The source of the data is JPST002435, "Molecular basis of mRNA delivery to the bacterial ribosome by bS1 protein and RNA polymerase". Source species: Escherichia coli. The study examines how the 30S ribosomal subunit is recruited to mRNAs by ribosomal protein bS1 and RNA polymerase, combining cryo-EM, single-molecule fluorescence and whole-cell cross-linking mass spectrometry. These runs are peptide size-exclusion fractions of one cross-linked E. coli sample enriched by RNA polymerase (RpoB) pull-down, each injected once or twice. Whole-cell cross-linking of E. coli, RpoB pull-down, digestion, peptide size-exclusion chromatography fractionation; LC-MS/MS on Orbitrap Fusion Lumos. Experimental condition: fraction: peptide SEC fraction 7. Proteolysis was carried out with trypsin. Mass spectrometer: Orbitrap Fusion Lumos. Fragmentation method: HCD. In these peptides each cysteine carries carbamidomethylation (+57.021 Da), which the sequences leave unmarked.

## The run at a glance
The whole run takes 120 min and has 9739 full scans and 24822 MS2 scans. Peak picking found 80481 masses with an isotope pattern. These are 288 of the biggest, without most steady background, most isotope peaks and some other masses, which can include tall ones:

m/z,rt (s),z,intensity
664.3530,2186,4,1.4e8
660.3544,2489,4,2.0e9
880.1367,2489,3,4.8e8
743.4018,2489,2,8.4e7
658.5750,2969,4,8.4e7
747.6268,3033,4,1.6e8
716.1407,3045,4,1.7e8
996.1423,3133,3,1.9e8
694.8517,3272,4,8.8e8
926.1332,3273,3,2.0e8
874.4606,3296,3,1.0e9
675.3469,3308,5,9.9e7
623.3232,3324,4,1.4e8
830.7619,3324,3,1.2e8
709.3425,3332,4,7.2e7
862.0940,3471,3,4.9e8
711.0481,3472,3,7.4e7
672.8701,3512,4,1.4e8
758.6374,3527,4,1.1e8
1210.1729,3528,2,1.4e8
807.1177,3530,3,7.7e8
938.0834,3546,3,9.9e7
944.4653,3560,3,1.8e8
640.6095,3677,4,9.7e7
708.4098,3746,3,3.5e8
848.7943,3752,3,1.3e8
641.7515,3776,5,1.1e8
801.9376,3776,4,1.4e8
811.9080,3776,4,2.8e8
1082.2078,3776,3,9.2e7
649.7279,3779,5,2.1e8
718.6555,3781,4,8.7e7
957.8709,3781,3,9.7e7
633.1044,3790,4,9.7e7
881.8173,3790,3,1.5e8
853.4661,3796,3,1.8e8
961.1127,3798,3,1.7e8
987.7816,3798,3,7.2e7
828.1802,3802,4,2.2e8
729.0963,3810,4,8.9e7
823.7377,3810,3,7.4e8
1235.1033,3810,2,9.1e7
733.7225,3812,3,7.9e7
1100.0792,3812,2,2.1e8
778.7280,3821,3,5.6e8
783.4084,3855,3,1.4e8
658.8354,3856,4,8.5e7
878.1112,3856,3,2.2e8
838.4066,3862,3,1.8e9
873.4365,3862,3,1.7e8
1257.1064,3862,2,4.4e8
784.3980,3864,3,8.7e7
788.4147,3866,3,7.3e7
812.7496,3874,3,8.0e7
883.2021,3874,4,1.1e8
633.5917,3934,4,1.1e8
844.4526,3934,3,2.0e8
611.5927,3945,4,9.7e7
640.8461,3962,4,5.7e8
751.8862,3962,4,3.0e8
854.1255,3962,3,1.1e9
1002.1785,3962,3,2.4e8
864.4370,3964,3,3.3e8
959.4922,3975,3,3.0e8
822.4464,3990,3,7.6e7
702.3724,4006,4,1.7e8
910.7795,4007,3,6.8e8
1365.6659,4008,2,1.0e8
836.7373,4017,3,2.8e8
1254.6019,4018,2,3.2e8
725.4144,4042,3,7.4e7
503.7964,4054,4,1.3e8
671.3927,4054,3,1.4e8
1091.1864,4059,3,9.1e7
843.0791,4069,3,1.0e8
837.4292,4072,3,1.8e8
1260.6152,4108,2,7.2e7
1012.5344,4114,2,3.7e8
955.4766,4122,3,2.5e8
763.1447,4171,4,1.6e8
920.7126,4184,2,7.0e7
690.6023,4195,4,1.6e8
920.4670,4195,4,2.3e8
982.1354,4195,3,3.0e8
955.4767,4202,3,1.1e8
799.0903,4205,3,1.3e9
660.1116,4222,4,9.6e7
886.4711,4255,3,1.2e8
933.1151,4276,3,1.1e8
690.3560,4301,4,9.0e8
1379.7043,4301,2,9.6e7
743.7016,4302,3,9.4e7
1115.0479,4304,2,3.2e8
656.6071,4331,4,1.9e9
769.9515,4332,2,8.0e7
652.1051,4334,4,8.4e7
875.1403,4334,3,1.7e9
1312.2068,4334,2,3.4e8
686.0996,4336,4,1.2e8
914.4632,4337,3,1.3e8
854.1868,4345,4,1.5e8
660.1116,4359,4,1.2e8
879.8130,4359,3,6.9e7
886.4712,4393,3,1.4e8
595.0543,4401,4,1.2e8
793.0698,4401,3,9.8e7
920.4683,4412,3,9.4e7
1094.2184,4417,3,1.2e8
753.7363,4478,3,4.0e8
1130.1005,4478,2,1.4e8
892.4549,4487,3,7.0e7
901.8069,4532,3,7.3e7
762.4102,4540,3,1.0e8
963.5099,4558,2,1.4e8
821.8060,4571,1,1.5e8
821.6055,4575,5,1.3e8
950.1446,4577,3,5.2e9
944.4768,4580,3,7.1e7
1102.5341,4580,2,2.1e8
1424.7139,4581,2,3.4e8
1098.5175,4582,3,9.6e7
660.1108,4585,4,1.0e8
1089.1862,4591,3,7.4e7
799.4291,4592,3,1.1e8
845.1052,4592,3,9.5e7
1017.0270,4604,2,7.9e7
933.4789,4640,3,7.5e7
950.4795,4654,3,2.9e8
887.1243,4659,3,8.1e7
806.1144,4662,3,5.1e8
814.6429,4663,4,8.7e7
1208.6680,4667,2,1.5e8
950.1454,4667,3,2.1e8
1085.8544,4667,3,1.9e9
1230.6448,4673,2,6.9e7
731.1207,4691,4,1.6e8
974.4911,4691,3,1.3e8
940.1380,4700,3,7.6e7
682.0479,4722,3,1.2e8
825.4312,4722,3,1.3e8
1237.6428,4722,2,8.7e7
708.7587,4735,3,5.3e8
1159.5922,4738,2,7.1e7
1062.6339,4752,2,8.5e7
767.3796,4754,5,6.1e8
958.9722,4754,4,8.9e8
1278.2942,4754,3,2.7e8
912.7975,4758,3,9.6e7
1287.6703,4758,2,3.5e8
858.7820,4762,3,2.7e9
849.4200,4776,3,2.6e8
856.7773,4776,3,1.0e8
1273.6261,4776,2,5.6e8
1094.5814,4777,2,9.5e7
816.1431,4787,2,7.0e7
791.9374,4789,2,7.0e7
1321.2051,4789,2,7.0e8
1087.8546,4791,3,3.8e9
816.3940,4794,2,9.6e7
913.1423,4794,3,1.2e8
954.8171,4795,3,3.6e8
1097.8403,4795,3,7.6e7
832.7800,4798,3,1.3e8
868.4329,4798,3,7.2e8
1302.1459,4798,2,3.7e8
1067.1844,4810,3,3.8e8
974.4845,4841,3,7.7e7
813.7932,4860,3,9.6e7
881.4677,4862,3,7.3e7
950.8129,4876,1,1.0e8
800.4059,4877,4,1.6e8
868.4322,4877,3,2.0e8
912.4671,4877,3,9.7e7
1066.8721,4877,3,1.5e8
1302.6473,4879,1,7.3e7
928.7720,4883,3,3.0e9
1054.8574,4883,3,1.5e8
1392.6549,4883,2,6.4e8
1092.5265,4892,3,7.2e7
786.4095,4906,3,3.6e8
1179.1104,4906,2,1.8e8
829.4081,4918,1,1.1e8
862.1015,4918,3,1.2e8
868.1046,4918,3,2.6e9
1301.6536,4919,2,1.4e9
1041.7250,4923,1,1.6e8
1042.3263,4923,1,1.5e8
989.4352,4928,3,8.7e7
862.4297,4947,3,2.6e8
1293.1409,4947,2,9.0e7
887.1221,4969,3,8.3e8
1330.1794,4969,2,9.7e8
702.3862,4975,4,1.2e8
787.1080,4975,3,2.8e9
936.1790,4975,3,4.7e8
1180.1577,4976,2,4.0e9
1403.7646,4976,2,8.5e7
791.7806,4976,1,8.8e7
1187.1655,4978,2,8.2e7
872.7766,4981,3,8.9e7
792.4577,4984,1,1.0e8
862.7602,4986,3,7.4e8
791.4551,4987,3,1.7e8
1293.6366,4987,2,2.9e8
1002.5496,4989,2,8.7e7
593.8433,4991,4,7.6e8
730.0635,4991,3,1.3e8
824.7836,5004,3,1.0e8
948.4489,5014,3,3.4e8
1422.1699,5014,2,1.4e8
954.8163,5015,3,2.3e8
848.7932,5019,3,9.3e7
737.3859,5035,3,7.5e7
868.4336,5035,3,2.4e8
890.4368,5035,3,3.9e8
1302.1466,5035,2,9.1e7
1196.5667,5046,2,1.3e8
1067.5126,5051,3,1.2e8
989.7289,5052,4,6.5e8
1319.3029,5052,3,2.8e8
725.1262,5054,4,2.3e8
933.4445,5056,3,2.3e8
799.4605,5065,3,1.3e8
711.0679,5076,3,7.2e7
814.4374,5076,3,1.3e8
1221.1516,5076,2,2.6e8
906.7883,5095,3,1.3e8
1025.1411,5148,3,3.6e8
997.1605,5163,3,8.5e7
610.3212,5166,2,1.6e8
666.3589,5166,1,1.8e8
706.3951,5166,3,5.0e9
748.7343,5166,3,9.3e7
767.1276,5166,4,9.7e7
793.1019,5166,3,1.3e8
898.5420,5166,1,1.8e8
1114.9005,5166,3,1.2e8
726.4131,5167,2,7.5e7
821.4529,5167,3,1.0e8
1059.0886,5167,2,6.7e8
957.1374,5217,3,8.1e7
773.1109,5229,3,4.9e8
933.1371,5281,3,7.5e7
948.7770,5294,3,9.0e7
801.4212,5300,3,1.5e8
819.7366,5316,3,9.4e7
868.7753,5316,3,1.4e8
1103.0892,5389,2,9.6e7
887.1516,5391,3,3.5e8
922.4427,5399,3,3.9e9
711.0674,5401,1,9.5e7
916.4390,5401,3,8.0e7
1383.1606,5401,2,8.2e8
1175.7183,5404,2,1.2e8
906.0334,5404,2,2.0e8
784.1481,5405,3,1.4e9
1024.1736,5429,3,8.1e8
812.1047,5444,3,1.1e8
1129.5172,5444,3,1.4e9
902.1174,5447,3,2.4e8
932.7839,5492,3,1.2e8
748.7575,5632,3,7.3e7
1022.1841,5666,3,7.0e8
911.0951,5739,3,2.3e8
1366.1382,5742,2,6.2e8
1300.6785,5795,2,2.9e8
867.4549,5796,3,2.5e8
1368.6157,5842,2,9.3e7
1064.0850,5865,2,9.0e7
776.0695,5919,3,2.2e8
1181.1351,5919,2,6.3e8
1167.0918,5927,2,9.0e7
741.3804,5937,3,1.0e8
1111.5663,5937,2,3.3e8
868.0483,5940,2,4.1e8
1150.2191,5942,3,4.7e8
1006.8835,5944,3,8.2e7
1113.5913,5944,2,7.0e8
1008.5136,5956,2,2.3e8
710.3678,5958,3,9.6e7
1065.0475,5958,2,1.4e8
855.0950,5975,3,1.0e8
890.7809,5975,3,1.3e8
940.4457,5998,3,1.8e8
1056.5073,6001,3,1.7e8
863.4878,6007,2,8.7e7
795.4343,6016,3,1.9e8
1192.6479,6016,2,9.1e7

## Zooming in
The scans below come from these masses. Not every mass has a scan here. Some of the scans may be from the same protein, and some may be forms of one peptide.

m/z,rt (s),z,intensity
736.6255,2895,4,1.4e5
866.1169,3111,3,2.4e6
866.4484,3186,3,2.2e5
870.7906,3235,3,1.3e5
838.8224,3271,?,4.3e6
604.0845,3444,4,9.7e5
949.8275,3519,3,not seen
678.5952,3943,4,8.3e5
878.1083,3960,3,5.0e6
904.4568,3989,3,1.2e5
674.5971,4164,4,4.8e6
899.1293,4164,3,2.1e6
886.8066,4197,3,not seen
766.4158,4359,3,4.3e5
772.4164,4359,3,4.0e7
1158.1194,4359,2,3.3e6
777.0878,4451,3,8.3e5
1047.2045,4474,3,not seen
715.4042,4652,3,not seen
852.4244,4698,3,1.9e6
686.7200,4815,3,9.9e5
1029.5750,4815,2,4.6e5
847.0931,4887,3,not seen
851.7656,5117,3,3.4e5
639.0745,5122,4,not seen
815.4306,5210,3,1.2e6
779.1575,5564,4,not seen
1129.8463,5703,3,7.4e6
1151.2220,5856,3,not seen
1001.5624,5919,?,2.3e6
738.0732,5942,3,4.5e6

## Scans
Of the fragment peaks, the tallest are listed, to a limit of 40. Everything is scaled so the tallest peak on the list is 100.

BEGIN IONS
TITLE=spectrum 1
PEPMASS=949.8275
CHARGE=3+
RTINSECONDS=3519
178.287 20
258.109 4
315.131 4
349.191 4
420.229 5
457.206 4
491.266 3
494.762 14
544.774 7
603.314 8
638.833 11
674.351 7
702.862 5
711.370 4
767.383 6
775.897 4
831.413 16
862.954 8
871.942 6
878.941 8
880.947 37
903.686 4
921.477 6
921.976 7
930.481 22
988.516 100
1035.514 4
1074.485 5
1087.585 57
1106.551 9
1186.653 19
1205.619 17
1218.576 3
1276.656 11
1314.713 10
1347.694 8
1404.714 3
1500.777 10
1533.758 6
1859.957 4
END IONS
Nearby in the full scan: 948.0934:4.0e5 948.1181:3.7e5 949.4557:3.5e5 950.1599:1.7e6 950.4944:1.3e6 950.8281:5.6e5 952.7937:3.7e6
Suggested sequence: KQYQEGSLTAVAAGEQVVPASELAAAMK (prob. 0.90)
Protein: Transposase InsC for insertion element IS2A (insC1, P0CF40)
Ions assigned:
258.109,int QE
315.131,int QEG
349.191,y3+
420.229,b3+
491.266,y5+
494.762,y10++
544.774,b10-H2O++
603.314,b11++
638.833,b12++
674.351,b13++
702.862,b14++
767.383,b15++
831.413,b16++
862.954,y18-NH3++
871.942,b17-H2O++
880.947,b17++
921.477,b18-H2O++
921.976,b18-NH3++
930.481,b18++
988.516,y10+
1035.514,b9+
1087.585,y11+
1106.551,b10+
1186.653,y12+
1205.619,b11+
1276.656,b12+
1314.713,y13+
1347.694,b13+
1404.714,b14+
1500.777,y15+
1533.758,b15+
1859.957,b18+

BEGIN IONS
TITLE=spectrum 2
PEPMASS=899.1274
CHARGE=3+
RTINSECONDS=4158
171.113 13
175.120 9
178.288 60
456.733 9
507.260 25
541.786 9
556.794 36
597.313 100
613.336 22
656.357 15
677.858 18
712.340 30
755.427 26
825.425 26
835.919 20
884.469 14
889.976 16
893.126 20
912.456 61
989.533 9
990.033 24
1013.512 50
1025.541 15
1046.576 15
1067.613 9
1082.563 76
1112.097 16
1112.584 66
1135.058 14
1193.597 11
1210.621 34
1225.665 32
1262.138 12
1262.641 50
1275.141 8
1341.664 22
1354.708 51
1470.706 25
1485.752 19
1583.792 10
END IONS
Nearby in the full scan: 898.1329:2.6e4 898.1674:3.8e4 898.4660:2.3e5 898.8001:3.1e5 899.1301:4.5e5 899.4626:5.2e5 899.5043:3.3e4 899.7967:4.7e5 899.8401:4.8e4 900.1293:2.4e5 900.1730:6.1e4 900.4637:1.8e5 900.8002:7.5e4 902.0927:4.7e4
Suggested sequence: RISPMAVEEVIEMQGLSLDPTSHR (prob. 0.99)
Protein: Phosphate regulon transcriptional regulatory protein PhoB (phoB, P0AFJ6)
Ions assigned:
171.113,int AV
175.120,y1+
456.733,y8++
507.260,b9++
541.786,y10++
556.794,b10++
597.313,y5+
613.336,b11++
656.357,b6+
677.858,b12++
712.340,y6+
755.427,b7+
825.425,y7+
835.919,b15++
884.469,b8+
893.126,precursor-H2O+++
912.456,y8+
1013.512,b9+
1025.541,y9+
1082.563,y10+
1112.584,b10+
1193.597,y11-NH3+
1210.621,y11+
1225.665,b11+
1341.664,y12+
1354.708,b12+
1470.706,y13+
1485.752,b13+
1583.792,y14+

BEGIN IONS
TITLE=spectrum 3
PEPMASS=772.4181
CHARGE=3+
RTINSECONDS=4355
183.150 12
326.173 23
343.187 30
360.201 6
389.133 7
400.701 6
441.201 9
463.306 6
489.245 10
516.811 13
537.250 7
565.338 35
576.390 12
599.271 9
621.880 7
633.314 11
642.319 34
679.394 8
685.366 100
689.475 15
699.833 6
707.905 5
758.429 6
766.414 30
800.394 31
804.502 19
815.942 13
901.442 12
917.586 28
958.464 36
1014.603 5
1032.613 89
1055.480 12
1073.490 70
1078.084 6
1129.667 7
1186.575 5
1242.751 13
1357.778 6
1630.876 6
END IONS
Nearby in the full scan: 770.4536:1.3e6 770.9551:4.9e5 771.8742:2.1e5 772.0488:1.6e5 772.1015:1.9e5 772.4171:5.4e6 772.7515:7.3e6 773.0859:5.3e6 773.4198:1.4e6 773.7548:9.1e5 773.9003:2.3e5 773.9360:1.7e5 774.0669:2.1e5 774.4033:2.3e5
Suggested sequence: VLLHLIDIDPIDGTDPVENAR (prob. 0.99)
Protein: GTPase Obg (obg, Q8X9K7) (or a close relative)
Ions assigned:
326.173,int IDP
343.187,y6++
360.201,y3+
389.133,int DGTD
400.701,y7++
441.201,int DIDP
463.306,b4+
489.245,y4+
516.811,b9++
537.250,y10++
565.338,b10++
576.390,b5+
599.271,int PIDGTD
621.880,b11++
633.314,y12-H2O++
642.319,y12++
679.394,b12++
685.366,y6+
689.475,b6+
699.833,y13++
707.905,b13++
758.429,b14++
766.414,precursor-H2O+++
800.394,y7+
804.502,b7+
815.942,b15++
901.442,y8+
917.586,b8+
958.464,y9+
1014.603,b9-H2O+
1032.613,b9+
1055.480,y10-H2O+
1073.490,y10+
1129.667,b10+
1186.575,y11+
1242.751,b11+
1357.778,b12+
1630.876,b15+

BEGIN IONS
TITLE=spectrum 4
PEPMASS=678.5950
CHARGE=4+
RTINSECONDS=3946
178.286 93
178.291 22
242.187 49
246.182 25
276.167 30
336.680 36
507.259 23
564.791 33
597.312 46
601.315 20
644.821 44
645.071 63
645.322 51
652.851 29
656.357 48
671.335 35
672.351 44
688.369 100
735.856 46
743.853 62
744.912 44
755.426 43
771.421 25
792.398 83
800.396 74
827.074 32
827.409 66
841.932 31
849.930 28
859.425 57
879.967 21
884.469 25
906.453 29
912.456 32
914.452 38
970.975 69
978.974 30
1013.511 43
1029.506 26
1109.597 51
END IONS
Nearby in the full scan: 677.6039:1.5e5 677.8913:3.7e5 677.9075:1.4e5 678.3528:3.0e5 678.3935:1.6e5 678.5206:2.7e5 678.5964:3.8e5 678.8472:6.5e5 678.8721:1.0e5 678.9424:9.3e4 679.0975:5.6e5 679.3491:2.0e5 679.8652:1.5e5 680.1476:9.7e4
Relative to scan 2, this peptide measures about 15.99 Da heavier. Recurring here: that scan's y5+ and y8+. Moved by the same mass, divided by the ion's charge: scan 2's b6+ to 672.351, b7+ to 771.421, b9+ to 1029.506, b10++ to 564.791.
Suggested sequence: RISPM(ox)AVEEVIEMQGLSLDPTSHR (prob. 0.75); RISPMAVEEVIEM(ox)QGLSLDPTSHR (prob. 0.10)
These differ only in where the modification sits.
Protein: Phosphate regulon transcriptional regulatory protein PhoB (phoB, P0AFJ6)
Ions assigned, assuming the first:
336.680,b6++
564.791,b10++
597.312,y5+
601.315,b5+
671.335,y12++
672.351,b6+
735.856,y13++
771.421,b7+
792.398,y14++
841.932,y15++
906.453,y16++
912.456,y8+
970.975,y17++
1029.506,b9+

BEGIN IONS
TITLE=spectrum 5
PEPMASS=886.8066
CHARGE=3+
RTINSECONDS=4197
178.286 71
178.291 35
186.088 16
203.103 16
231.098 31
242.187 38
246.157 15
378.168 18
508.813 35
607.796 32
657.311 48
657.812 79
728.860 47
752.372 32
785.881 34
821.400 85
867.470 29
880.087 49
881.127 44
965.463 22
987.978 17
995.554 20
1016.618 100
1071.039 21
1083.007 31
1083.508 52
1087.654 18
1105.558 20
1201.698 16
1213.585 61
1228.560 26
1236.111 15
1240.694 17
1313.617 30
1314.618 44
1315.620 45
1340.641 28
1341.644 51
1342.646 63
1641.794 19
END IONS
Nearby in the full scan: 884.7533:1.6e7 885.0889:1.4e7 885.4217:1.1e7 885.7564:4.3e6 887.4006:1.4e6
Suggested sequence: IHYREEITDGLENAPQTFIGLLK as its M+1 isotope (prob. 0.60)
Protein: NADPH-dependent curcumin reductase (curA, P76113), if the peptide is right
Ions assigned:
242.187,y2-H2O+
508.813,y9++
607.796,b10++
728.860,b12++
785.881,b13++
821.400,b14++
1016.618,y9+
1087.654,y10+
1105.558,b19-H2O++
1201.698,y11+
1641.794,b14+

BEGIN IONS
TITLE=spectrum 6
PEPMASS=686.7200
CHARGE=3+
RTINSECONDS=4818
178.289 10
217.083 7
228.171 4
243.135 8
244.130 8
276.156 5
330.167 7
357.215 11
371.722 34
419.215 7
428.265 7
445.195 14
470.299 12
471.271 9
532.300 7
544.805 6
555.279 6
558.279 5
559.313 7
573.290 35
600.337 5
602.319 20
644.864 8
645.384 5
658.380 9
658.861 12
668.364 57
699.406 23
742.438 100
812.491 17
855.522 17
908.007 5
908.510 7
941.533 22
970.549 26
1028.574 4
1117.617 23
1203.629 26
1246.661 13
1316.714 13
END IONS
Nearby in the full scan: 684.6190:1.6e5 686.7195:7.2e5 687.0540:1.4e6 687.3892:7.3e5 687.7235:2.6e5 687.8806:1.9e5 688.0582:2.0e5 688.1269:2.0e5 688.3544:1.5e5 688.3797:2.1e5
Suggested sequence: VKVGDTVIEFDLPLLE(me)EK (prob. 0.85)
Protein: PTS system glucose-specific EIIA component (crr, P69783)
Ions assigned:
217.083,int DT
228.171,b2+
243.135,int IE
276.156,y2+
371.722,y6++
419.215,y3+
428.265,y7++
471.271,b9++
532.300,y4+
544.805,b10++
559.313,y9++
600.337,b6+
602.319,b11++
645.384,y5+
658.861,b12++
699.406,b7+
742.438,y6+
812.491,b8+
855.522,y7+
941.533,b9+
970.549,y8+
1117.617,y9+
1203.629,b11+
1246.661,y10+
1316.714,b12+

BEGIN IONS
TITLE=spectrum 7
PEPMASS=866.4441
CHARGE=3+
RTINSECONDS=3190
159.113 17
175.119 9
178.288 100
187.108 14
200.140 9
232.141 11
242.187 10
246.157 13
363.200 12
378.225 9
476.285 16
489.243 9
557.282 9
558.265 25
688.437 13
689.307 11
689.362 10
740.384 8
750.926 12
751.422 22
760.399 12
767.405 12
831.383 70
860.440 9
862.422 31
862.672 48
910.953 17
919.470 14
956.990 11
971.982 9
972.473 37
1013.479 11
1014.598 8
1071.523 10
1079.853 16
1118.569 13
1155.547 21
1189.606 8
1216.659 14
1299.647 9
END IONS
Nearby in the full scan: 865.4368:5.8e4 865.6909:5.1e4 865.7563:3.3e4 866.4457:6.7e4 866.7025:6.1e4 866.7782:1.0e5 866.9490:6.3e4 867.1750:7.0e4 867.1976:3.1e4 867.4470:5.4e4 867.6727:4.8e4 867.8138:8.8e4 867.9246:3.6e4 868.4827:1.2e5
Suggested sequence: VNTIEERPGGAANVAMNIASLGAN(deam)AR (prob. 0.85)
Protein: Bifunctional protein HldE (hldE, Q7AAQ7)
Ions assigned:
175.119,y1+
246.157,y2+
489.243,y5+
689.362,y7+
740.384,b15++
760.399,y8+
860.440,precursor-H2O+++
910.953,b18-NH3++
919.470,b18++
1118.569,y11+
1189.606,y12+

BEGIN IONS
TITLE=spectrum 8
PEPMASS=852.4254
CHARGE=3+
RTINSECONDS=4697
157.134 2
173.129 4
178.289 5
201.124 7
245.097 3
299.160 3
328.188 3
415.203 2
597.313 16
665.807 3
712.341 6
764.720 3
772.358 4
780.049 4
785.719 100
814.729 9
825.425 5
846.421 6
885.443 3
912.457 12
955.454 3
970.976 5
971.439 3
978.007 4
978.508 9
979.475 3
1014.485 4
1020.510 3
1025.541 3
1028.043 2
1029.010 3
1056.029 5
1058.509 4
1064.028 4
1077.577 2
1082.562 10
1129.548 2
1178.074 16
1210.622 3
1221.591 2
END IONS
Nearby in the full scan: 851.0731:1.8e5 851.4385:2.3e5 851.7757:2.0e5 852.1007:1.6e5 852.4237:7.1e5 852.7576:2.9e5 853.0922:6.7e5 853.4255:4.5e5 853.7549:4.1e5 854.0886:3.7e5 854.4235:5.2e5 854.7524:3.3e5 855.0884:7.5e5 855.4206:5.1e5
Against scan 2, this peptide measures about 140.11 Da lighter. The peaks in common include scan 2's y5+, y6+, y7+, y8+, y9+, y10+ and y11+.
Suggested sequence: ISPM(ox)AVEEVIEMQGLSLDPTSHR (prob. 0.99)
Protein: Phosphate regulon transcriptional regulatory protein PhoB (phoB, P0AFJ6)
Ions assigned:
173.129,a2+
201.124,b2+
299.160,y5++
415.203,int PM(ox)AV
597.313,y5+
712.341,y6+
785.719,y21+++
814.729,y22+++
825.425,y7+
846.421,precursor-H2O+++
912.457,y8+
970.976,y17++
1020.510,y18++
1025.541,y9+
1056.029,y19++
1082.562,y10+
1129.548,y20++
1178.074,y21++
1210.622,y11+
1221.591,y22++

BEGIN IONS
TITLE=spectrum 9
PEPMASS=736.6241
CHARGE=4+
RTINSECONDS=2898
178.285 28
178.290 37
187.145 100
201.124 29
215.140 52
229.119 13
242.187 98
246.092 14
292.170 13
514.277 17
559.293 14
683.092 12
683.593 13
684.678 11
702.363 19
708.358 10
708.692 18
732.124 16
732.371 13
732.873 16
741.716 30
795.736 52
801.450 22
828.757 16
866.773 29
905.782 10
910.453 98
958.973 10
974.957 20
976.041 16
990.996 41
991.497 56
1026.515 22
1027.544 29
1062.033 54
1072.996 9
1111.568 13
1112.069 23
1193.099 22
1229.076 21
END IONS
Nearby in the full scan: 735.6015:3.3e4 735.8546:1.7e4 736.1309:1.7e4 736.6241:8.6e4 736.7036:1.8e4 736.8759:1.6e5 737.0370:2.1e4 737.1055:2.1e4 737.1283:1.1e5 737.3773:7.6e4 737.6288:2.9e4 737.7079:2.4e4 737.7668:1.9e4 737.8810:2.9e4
Suggested sequence: TLMNVYVAAPDHPIHQEPEPLSEVTR (prob. 0.90)
Protein: HTH-type transcriptional regulator YhaJ (yhaJ, P67661)
Ions assigned:
187.145,a2+
201.124,int LS
215.140,b2+
229.119,int EV
246.092,int MN
514.277,y9++
559.293,b5+
683.092,y24++++
684.678,y18+++
702.363,int PIHQEP
708.358,y19+++
708.692,y19+++ 13C
732.124,precursor-H2O++++
732.371,precursor-NH3++++
795.736,y21+++
801.450,y7+
828.757,y22+++
866.773,y23+++
910.453,y24+++
958.973,b17++
990.996,y17++
991.497,y17++ 13C
1026.515,y18++
1027.544,y9+
1062.033,y19++
1111.568,y20++
1112.069,y20++ 13C
1193.099,y21++

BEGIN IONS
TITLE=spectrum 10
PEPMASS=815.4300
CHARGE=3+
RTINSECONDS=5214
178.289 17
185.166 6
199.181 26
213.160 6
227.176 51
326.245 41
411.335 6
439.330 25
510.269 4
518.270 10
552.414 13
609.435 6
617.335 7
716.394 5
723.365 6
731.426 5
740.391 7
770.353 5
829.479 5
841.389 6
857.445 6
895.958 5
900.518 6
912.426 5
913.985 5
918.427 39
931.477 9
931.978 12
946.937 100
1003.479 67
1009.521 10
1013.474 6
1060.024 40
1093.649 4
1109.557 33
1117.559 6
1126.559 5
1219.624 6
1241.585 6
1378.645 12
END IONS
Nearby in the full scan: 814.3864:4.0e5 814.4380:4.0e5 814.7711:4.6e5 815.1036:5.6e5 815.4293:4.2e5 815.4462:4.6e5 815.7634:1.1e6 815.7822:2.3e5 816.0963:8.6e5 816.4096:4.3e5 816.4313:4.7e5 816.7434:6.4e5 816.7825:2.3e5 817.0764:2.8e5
Suggested sequence: LLVIIGPCSIHDLTAAMEYATR (prob. 0.99)
Protein: Phospho-2-dehydro-3-deoxyheptonate aldolase, Trp-sensitive (aroH, Q8X5W4)
Ions assigned:
185.166,int LV-CO
199.181,a2+
213.160,int LV
227.176,b2+
326.245,b3+
411.335,a4+
439.330,b4+
510.269,y4+
552.414,b5+
609.435,b6+
770.353,y6+
841.389,y7+
912.426,y8+
918.427,y16++
946.937,y17++
1003.479,y18++
1013.474,y9+
1060.024,y19++
1109.557,y20++
1126.559,y10+
1241.585,y11+
1378.645,y12+

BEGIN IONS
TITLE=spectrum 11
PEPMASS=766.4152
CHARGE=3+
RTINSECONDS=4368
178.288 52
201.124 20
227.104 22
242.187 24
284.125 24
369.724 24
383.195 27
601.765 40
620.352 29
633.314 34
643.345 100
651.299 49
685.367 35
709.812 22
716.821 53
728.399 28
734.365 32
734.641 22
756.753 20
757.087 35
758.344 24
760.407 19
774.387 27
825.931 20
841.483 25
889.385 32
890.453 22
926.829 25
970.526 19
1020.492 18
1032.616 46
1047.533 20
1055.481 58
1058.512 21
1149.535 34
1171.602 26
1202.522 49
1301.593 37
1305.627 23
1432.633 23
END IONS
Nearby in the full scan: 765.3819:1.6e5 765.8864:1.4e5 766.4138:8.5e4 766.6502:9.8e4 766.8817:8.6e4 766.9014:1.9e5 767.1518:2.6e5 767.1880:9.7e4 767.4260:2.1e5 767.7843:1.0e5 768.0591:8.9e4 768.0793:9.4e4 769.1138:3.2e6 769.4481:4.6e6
Suggested sequence: VLLHLIDIDPIDGT(-h2o)DPVENAR (prob. 0.10); VLLHLIDIDPID(-h2o)GTDPVENAR (prob. 0.10); VLLHLIDIDPIDGTD(-h2o)PVENAR (prob. 0.10)
These differ only in where the modification sits.
Protein: GTPase Obg (obg, Q8X9K7) (or a close relative), if the peptide is right
Ions assigned, assuming the first:
633.314,y12++
685.367,y6+
760.407,precursor-H2O+++
1032.616,b9+
1055.481,y10+

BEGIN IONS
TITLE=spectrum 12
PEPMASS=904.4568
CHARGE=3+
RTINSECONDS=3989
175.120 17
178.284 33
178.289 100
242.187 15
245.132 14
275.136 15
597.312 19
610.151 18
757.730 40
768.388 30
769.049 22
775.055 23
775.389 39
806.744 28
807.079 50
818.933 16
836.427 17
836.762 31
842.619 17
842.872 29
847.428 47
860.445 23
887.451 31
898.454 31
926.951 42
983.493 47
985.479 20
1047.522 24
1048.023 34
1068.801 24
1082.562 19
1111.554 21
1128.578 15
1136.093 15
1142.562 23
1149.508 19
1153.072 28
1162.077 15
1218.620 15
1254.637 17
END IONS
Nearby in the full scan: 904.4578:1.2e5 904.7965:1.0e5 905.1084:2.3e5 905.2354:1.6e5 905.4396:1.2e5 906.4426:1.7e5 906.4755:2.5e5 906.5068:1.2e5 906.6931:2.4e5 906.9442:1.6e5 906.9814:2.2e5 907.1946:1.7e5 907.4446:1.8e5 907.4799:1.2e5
Against scan 2, this peptide measures about 15.99 Da heavier. The peaks in common include that scan's y1+, y5+ and y10+. Moved by the same mass: that scan's b10+ to 1128.578.
Suggested sequence: RISPM(ox)AVEEVIEMQGLSLDPTSHR (prob. 0.55)
Protein: Phosphate regulon transcriptional regulatory protein PhoB (phoB, P0AFJ6), if the peptide is right
Ions assigned:
175.120,y1+
597.312,y5+
898.454,precursor-H2O+++
1047.522,y19-NH3++
1048.023,y19-NH3++ 13C
1082.562,y10+
1111.554,b10-NH3+
1128.578,b10+

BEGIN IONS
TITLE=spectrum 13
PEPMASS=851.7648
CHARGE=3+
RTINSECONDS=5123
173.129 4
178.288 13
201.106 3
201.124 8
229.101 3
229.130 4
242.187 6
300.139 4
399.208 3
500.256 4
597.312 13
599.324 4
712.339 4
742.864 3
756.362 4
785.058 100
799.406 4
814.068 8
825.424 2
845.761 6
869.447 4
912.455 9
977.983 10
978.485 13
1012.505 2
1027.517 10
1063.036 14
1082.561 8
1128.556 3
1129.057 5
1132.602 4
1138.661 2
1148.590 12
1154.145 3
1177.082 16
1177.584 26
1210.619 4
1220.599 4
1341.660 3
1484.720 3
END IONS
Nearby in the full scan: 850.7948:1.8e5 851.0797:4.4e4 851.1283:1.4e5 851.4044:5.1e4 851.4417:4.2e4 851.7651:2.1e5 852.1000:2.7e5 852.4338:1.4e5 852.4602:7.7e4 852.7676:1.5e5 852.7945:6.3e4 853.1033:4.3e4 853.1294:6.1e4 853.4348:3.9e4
Relative to scan 8, this peptide measures about 1.98 Da lighter. Shared peaks include that scan's b2+, y5+, y6+, y7+, y8+, y10+ and y11+. Moved by the same mass, divided by the ion's charge: that scan's y20++ to 1128.556, y21++ to 1177.082, y21+++ to 785.058, y22++ to 1220.599, y22+++ to 814.068.
Suggested sequence: ISPMAVEEVIE(me)MQGLSLDPTSHR (prob. 0.90)
Protein: Phosphate regulon transcriptional regulatory protein PhoB (phoB, P0AFJ6)
Ions assigned:
173.129,a2+
201.124,b2+
300.139,int PMA
399.208,y3+
500.256,b5+
597.312,y5+
599.324,b6+
712.339,y6+
742.864,y13++
785.058,y21+++
799.406,y14++
814.068,y22+++
825.424,y7+
845.761,precursor-H2O+++
912.455,y8+
977.983,y17++
978.485,y17++ 13C
1027.517,y18++
1063.036,y19++
1082.561,y10+
1128.556,y20++
1129.057,y20++ 13C
1177.082,y21++
1177.584,y21++ 13C
1210.619,y11+
1220.599,y22++
1341.660,y12+
1484.720,y13+

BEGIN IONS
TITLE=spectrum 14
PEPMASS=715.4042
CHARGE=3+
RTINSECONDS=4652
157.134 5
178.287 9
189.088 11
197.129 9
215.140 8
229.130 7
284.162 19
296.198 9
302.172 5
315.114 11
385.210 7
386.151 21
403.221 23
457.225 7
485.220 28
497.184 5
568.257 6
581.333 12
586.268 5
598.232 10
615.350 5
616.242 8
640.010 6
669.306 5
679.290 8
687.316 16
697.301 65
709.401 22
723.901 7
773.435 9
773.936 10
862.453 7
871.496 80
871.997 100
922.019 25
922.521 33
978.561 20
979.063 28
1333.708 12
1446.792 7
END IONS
Suggested sequence: STLTPVVISNMDE(me)IKELIK (prob. 0.15); STLTPVVISNMDEIKE(me)LIK (prob. 0.15); STLTPVVISNMD(me)EIKELIK (prob. 0.05)
These differ only in where the modification sits.
Protein: PTS system glucose-specific EIIA component (crr, P69783), if the peptide is right
Ions assigned, assuming the first:
189.088,b2+
284.162,b3-H2O+
296.198,int PVV
302.172,b3+
385.210,b4-H2O+
403.221,b4+
581.333,b6-H2O+
709.401,precursor-H2O+++
723.901,y12++
773.435,y13++
773.936,y13++ 13C
871.496,y15++
871.997,y15++ 13C
922.019,y16++
922.521,y16++ 13C
978.561,y17++
979.063,y17++ 13C
1333.708,y11+
1446.792,y12+

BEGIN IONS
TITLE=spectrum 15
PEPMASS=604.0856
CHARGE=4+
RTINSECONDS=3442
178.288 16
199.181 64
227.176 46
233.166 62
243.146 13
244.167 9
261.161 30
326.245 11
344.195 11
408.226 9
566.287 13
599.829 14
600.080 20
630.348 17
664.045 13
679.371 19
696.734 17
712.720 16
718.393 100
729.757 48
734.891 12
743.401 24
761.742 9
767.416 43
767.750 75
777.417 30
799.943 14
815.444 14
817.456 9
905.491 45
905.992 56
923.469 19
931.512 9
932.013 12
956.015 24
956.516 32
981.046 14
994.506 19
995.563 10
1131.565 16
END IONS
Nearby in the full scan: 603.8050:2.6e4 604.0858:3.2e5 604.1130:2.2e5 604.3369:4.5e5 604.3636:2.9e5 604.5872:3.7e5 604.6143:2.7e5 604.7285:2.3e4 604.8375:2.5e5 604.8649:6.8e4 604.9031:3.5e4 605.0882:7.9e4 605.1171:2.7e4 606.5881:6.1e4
Suggested sequence: LFNKTPNIQIIHAGLECGLFK (prob. 0.99)
Protein: Cytosol non-specific dipeptidase (pepD, P15288)
Ions assigned:
199.181,int II-CO
227.176,int II
233.166,a2+
243.146,int NK
261.161,b2+
344.195,int NKT
408.226,b7++
566.287,y10++
599.829,precursor-NH3++++
600.080,precursor-NH3++++ 13C
679.371,y12++
718.393,y19+++
734.891,y13-NH3++
743.401,y13++
767.416,y20+++
767.750,y20+++ 13C
799.943,y14++
815.444,b7+
905.491,y16++
905.992,y16++ 13C
923.469,y8+
956.015,y17++
956.516,y17++ 13C
994.506,y9+
1131.565,y10+

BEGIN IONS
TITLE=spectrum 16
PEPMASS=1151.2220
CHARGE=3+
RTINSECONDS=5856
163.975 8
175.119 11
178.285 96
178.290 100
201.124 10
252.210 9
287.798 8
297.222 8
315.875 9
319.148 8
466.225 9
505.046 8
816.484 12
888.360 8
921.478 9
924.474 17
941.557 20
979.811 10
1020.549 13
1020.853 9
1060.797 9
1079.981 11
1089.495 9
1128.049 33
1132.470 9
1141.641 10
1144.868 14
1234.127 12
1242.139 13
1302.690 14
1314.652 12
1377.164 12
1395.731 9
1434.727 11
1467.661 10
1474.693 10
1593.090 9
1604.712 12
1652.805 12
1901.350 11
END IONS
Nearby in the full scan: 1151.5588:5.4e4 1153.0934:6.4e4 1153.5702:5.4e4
Suggested sequence: SLEANN(deam)GHDGTWIAHPGLADTAMAVFNDILGSR (prob. 0.75); SLEAN(deam)NGHDGTWIAHPGLADTAMAVFNDILGSR (prob. 0.15)
These differ only in where the modification sits.
Protein: Malate synthase A (aceB, P08997)
Ions assigned, assuming the first:
175.119,y1+
201.124,b2+
921.478,y8+
924.474,y18++
1020.549,y9+
1314.652,y25++
1467.661,b14+
1604.712,b15+

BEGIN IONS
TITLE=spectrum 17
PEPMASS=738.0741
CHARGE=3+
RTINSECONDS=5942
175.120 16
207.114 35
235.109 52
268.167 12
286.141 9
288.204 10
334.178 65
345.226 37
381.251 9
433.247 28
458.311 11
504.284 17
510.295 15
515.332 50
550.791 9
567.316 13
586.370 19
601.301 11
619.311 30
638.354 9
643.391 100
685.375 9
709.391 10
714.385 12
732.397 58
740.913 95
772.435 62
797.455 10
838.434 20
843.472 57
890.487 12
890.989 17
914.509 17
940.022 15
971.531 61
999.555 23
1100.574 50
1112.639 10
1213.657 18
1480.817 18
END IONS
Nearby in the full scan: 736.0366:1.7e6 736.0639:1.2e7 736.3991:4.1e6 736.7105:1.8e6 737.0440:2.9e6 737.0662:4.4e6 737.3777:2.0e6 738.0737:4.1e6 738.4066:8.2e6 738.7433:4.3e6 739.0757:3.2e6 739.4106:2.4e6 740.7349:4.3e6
Suggested sequence: SFVVADIPGLIEGAAEGAGLGIR (prob. 0.99)
Protein: GTPase Obg (obg, Q8X9K7) (or a close relative)
Ions assigned:
175.120,y1+
207.114,a2+
235.109,b2+
268.167,int IPG
286.141,int VAD
288.204,y2+
334.178,b3+
345.226,y3+
381.251,int IPGL
433.247,b4+
458.311,y4+
504.284,b5+
510.295,int PGLIE
515.332,y5+
550.791,y12++
567.316,int PGLIEG
586.370,y6+
601.301,b6-H2O+
619.311,b6+
643.391,y7+
714.385,b7-H2O+
732.397,b7+
740.913,y16++
772.435,y8+
797.455,y17++
843.472,y9+
890.487,y19++
890.989,y19++ 13C
914.509,y10+
940.022,y20++
971.531,y11+
999.555,b10+
1100.574,y12+
1112.639,b11+
1213.657,y13+
1480.817,y16+

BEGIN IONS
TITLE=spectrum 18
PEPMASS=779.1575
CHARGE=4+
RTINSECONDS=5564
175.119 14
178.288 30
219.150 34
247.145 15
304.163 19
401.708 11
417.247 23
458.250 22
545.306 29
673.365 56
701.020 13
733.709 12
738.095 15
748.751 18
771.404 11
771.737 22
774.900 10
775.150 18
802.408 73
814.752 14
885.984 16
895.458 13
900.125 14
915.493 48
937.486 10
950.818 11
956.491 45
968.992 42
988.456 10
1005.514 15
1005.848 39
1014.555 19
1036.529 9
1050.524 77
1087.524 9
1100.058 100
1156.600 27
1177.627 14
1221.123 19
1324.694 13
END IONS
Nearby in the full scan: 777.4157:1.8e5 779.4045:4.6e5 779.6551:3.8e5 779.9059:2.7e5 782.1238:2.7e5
Suggested sequence: VFNFDHVEVAANPVHLFYVLEQQIER (prob. 0.99)
Protein: Serine/threonine kinase YeaG (yeaG, P0ACY5)
Ions assigned:
175.119,y1+
219.150,a2+
247.145,b2+
304.163,y2+
401.708,y6++
417.247,y3+
458.250,y7++
545.306,y4+
673.365,y5+
733.709,b19+++
771.404,b20+++
771.737,b20+++ 13C
774.900,precursor-NH3++++
775.150,precursor-NH3++++ 13C
802.408,y6+
885.984,y14++
895.458,b16++
915.493,y7+
937.486,b24+++
956.491,y24+++
968.992,b17++
988.456,b8+
1005.514,y25+++
1005.848,y25+++ 13C
1014.555,y8+
1050.524,b18++
1087.524,b9+
1100.058,b19++
1156.600,b20++
1177.627,y9+
1221.123,b21++
1324.694,y10+

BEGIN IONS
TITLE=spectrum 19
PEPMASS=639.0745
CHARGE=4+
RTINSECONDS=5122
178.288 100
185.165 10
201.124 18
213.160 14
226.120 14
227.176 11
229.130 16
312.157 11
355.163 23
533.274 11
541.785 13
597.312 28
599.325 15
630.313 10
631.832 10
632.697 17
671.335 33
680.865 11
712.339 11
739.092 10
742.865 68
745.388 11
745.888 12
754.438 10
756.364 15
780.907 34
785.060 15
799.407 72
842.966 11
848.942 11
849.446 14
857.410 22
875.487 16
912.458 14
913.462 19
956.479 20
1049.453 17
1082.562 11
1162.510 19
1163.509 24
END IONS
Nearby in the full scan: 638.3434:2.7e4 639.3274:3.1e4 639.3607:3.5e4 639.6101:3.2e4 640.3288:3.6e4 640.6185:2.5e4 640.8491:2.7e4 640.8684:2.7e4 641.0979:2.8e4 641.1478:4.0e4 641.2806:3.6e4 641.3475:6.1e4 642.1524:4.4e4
Same neutral mass as scan 13, in a different charge state and at about the same time. The peaks in common include scan 13's b6+, y5+, y6+, y8+, y10+, y13++, y14++ and y21+++.
Suggested sequence: ISPMAVEEVIE(me)MQGLSLDPTSHR (prob. 0.90)
Protein: Phosphate regulon transcriptional regulatory protein PhoB (phoB, P0AFJ6)
Ions assigned:
185.165,int VI-CO
201.124,b2+
213.160,int VI
533.274,y14+++
541.785,y10++
597.312,y5+
599.325,b6+
671.335,y12++
712.339,y6+
742.865,y13++
785.060,y21+++
799.407,y14++
848.942,y15++
849.446,y15++ 13C
857.410,b8+
912.458,y8+
913.462,y16++
956.479,b9+
1082.562,y10+

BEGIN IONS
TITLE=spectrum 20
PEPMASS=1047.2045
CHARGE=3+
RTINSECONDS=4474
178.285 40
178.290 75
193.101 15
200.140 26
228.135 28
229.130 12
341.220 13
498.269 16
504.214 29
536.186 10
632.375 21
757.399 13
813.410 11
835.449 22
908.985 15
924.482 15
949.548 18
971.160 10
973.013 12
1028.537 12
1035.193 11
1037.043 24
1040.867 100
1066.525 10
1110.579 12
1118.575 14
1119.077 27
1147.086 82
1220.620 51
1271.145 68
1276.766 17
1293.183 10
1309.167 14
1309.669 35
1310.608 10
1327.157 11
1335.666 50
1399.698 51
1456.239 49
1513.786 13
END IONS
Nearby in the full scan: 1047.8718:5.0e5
Suggested sequence: QVLQETFGYQQFRPGQEEIIDTVLSGR as its M+1 isotope (prob. 0.98)
Protein: ATP-dependent DNA helicase RecQ (recQ, P15043)
Ions assigned:
200.140,a2+
228.135,b2+
341.220,b3+
632.375,y6+
757.399,y14++
813.410,b13++
835.449,y15++
908.985,y16++
971.160,y25+++
973.013,y17++
1028.537,y18-NH3++
1037.043,y18++
1040.867,precursor-H2O+++
1066.525,b9+
1118.575,y19++
1119.077,y19++ 13C
1147.086,y20++
1220.620,y21++
1271.145,y22++
1327.157,y23-NH3++
1335.666,y23++
1399.698,y24++
1456.239,y25++
1513.786,y14+

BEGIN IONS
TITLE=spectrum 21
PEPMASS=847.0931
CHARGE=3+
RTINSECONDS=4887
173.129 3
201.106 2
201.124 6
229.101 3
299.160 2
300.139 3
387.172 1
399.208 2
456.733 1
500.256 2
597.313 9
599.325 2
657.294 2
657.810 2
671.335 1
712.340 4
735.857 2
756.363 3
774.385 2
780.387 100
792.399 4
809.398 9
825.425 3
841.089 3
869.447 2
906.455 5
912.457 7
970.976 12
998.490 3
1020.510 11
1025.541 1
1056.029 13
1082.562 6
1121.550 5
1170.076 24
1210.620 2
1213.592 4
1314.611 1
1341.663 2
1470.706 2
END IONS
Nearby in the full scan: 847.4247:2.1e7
Relative to scan 19, this peptide measures about 14.01 Da lighter. Shared peaks include that scan's b2+, b6+, y5+, y6+, y8+, y10+ and y12++. Moved by the same mass, divided by the ion's charge: that scan's y13++ to 735.857, y14++ to 792.399, y16++ to 906.455, y21+++ to 780.387.
Suggested sequence: ISPMAVEEVIEMQGLSLDPTSHR (prob. 0.99)
Protein: Phosphate regulon transcriptional regulatory protein PhoB (phoB, P0AFJ6)
Ions assigned:
173.129,a2+
201.106,int PM-CO
201.124,b2+
229.101,int PM
299.160,y5++
300.139,int PMA
387.172,int SPMA
399.208,y3+
456.733,y8++
500.256,b5+
597.313,y5+
599.325,b6+
657.294,int PMAVEE
671.335,y12++
712.340,y6+
735.857,y13++
780.387,y21+++
792.399,y14++
809.398,y22+++
825.425,y7+
841.089,precursor-H2O+++
906.455,y16++
912.457,y8+
970.976,y17++
1020.510,y18++
1025.541,y9+
1056.029,y19++
1082.562,y10+
1121.550,y20++
1170.076,y21++
1210.620,y11+
1213.592,y22++
1341.663,y12+
1470.706,y13+

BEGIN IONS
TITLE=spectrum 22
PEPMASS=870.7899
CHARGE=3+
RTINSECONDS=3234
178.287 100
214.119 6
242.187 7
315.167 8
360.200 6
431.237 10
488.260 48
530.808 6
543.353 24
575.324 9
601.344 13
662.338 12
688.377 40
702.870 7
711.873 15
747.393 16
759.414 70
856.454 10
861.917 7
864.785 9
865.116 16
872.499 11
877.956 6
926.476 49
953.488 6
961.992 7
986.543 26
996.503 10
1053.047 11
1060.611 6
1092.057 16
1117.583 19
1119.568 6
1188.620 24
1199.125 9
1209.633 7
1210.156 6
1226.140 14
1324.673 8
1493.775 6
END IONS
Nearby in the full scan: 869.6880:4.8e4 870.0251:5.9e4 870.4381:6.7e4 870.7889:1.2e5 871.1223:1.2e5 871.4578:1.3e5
Suggested sequence: VNTIE(me)ERPGGAANVAMNIASLGANAR (prob. 0.35); VNTIEE(me)RPGGAANVAMNIASLGANAR (prob. 0.35); VNTIEER(me)PGGAANVAMNIASLGANAR (prob. 0.20)
These differ only in where the modification sits.
Protein: Bifunctional protein HldE (hldE, Q7AAQ7)
Ions assigned, assuming the first:
214.119,b2+
315.167,b3+
360.200,y3+
431.237,y4+
488.260,y5+
601.344,y6+
662.338,b13++
688.377,y7+
702.870,b14-H2O++
711.873,b14++
747.393,b15++
759.414,y8+
856.454,b7+
864.785,precursor-H2O+++
865.116,precursor-NH3+++
872.499,y9+
877.956,y19++
926.476,b18++
961.992,b19++
986.543,y10+
996.503,b20-H2O++
1053.047,b21-H2O++
1092.057,y22++
1117.583,y11+
1188.620,y12+
1199.125,y24++
1209.633,b12+
1493.775,b15+

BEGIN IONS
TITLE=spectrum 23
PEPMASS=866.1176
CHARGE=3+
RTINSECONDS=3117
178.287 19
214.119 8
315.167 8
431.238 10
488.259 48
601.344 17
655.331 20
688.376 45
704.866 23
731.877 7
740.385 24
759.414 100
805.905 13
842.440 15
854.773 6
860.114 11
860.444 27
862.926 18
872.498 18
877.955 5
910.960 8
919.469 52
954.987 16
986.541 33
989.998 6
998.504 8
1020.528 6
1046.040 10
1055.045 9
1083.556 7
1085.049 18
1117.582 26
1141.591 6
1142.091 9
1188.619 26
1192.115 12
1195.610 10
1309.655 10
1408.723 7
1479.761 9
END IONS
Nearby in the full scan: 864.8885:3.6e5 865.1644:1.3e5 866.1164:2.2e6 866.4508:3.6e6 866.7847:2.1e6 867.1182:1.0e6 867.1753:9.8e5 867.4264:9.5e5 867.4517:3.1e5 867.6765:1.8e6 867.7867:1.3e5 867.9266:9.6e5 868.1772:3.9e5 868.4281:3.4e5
Against scan 7, the neutral mass is about 0.98 Da lighter. The peaks in common include that scan's b15++ and b18++. Shifted by that mass: that scan's y5+ to 488.259, y7+ to 688.376, y8+ to 759.414, y11+ to 1117.582, y12+ to 1188.619.
Suggested sequence: VNTIEERPGGAANVAMNIASLGANAR (prob. 0.99)
Protein: Bifunctional protein HldE (hldE, Q7AAQ7)
Ions assigned:
214.119,b2+
315.167,b3+
431.238,y4+
488.259,y5+
601.344,y6+
655.331,b13++
688.376,y7+
704.866,b14++
731.877,b15-NH3++
740.385,b15++
759.414,y8+
805.905,b16++
842.440,b7+
860.114,precursor-H2O+++
860.444,precursor-NH3+++
862.926,b17++
872.498,y9+
877.955,y19++
910.960,b18-NH3++
919.469,b18++
954.987,b19++
986.541,y10+
989.998,b20-NH3++
998.504,b20++
1020.528,y21++
1046.040,b21-H2O++
1055.045,b21++
1083.556,b22++
1085.049,y22++
1117.582,y11+
1141.591,y23++
1142.091,y23++ 13C
1188.619,y12+
1192.115,y24++
1195.610,b12+
1309.655,b13+
1408.723,b14+
1479.761,b15+

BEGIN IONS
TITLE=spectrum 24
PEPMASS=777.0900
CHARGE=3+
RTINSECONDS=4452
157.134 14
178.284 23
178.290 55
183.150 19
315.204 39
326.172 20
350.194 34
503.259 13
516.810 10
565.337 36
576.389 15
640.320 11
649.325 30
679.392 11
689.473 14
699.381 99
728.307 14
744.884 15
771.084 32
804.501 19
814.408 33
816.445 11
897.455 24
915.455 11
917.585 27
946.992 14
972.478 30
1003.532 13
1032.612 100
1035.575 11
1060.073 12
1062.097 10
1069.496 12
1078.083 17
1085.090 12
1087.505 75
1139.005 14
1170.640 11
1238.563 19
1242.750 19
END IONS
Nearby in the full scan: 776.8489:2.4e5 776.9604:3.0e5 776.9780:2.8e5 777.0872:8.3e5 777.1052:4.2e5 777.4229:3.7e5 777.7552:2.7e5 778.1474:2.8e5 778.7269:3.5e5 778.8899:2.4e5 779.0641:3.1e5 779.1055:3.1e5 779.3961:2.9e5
Relative to scan 3, this peptide measures about 14.02 Da heavier. Recurring here: that scan's b6+, b7+, b8+, b9+, b9++, b10++, b11+ and b12++. Shifted by that mass, divided by the ion's charge: scan 3's y4+ to 503.259, y6+ to 699.381, y6++ to 350.194, y7+ to 814.408, y8+ to 915.455.
Suggested sequence: VLLHLIDIDPIDGTDPVE(me)NAR (prob. 0.80)
Protein: GTPase Obg (obg, Q8X9K7) (or a close relative), if the peptide is right
Ions assigned:
326.172,int IDP
350.194,y6++
503.259,y4+
516.810,b9++
565.337,b10++
576.389,b5+
640.320,y12-H2O++
649.325,y12++
679.392,b12++
689.473,b6+
699.381,y6+
771.084,precursor-H2O+++
804.501,b7+
814.408,y7+
915.455,y8+
917.585,b8+
972.478,y9+
1032.612,b9+
1069.496,y10-H2O+
1087.505,y10+
1242.750,b11+

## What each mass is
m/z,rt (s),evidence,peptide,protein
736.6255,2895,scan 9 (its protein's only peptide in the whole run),TLMNVYVAAPDHPIHQEPEPLSEVTR,yhaJ (rests on one peptide)
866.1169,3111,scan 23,VNTIEERPGGAANVAMNIASLGANAR,hldE
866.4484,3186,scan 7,VNTIEERPGGAANVAMNIASLGAN(deam)AR,hldE
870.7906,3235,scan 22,VNTIE(me)ERPGGAANVAMNIASLGANAR (site uncertain),hldE
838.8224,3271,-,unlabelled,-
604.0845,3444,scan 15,LFNKTPNIQIIHAGLECGLFK,pepD
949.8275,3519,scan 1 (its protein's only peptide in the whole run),KQYQEGSLTAVAAGEQVVPASELAAAMK,insC1 (rests on one peptide)
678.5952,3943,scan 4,RISPM(ox)AVEEVIEMQGLSLDPTSHR (site uncertain),phoB
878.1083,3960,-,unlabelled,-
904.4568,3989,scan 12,RISPM(ox)AVEEVIEMQGLSLDPTSHR (uncertain),"phoB, if the peptide is right"
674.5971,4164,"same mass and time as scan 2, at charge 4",RISPMAVEEVIEMQGLSLDPTSHR,phoB
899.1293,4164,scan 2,RISPMAVEEVIEMQGLSLDPTSHR,phoB
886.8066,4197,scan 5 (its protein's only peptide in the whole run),IHYREEITDGLENAPQTFIGLLK as its M+1 isotope (uncertain),"curA, if the peptide is right (rests on one peptide)"
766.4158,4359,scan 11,VLLHLIDIDPIDGT(-h2o)DPVENAR (only a guess),"obg (or a close relative), if the peptide is right"
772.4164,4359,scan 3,VLLHLIDIDPIDGTDPVENAR,obg (or a close relative)
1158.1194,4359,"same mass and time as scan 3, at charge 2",VLLHLIDIDPIDGTDPVENAR,obg (or a close relative)
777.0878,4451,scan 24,VLLHLIDIDPIDGTDPVE(me)NAR (uncertain),"obg (or a close relative), if the peptide is right"
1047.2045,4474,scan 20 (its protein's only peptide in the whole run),QVLQETFGYQQFRPGQEEIIDTVLSGR as its M+1 isotope,recQ (rests on one peptide)
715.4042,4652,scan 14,STLTPVVISNMDE(me)IKELIK (only a guess),"crr, if the peptide is right"
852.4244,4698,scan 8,ISPM(ox)AVEEVIEMQGLSLDPTSHR,phoB
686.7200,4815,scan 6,VKVGDTVIEFDLPLLE(me)EK,crr
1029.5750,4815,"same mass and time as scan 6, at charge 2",VKVGDTVIEFDLPLLE(me)EK,crr
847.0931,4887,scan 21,ISPMAVEEVIEMQGLSLDPTSHR,phoB
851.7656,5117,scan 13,ISPMAVEEVIE(me)MQGLSLDPTSHR,phoB
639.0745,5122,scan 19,ISPMAVEEVIE(me)MQGLSLDPTSHR,phoB
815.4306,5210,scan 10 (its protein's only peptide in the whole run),LLVIIGPCSIHDLTAAMEYATR,aroH (rests on one peptide)
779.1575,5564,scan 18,VFNFDHVEVAANPVHLFYVLEQQIER,yeaG
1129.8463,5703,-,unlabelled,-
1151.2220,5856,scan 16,SLEANN(deam)GHDGTWIAHPGLADTAMAVFNDILGSR (site uncertain),aceB
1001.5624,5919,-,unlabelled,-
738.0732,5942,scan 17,SFVVADIPGLIEGAAEGAGLGIR,obg (or a close relative)

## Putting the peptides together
- Scans 2, 4, 8, 13, 19 and 21: 2 peptides of Phosphate regulon transcriptional regulatory protein PhoB (phoB, P0AFJ6). These scans cover residues 122-145 of its 229 residues. Scan 12 may belong here too.
- Scans 3 and 17: 2 peptides of GTPase Obg (obg, Q8X9K7). These scans cover residues 208-230 and 240-260 of its 390 residues. Each could also come from a close relative. Scans 11 and 24 may belong here too.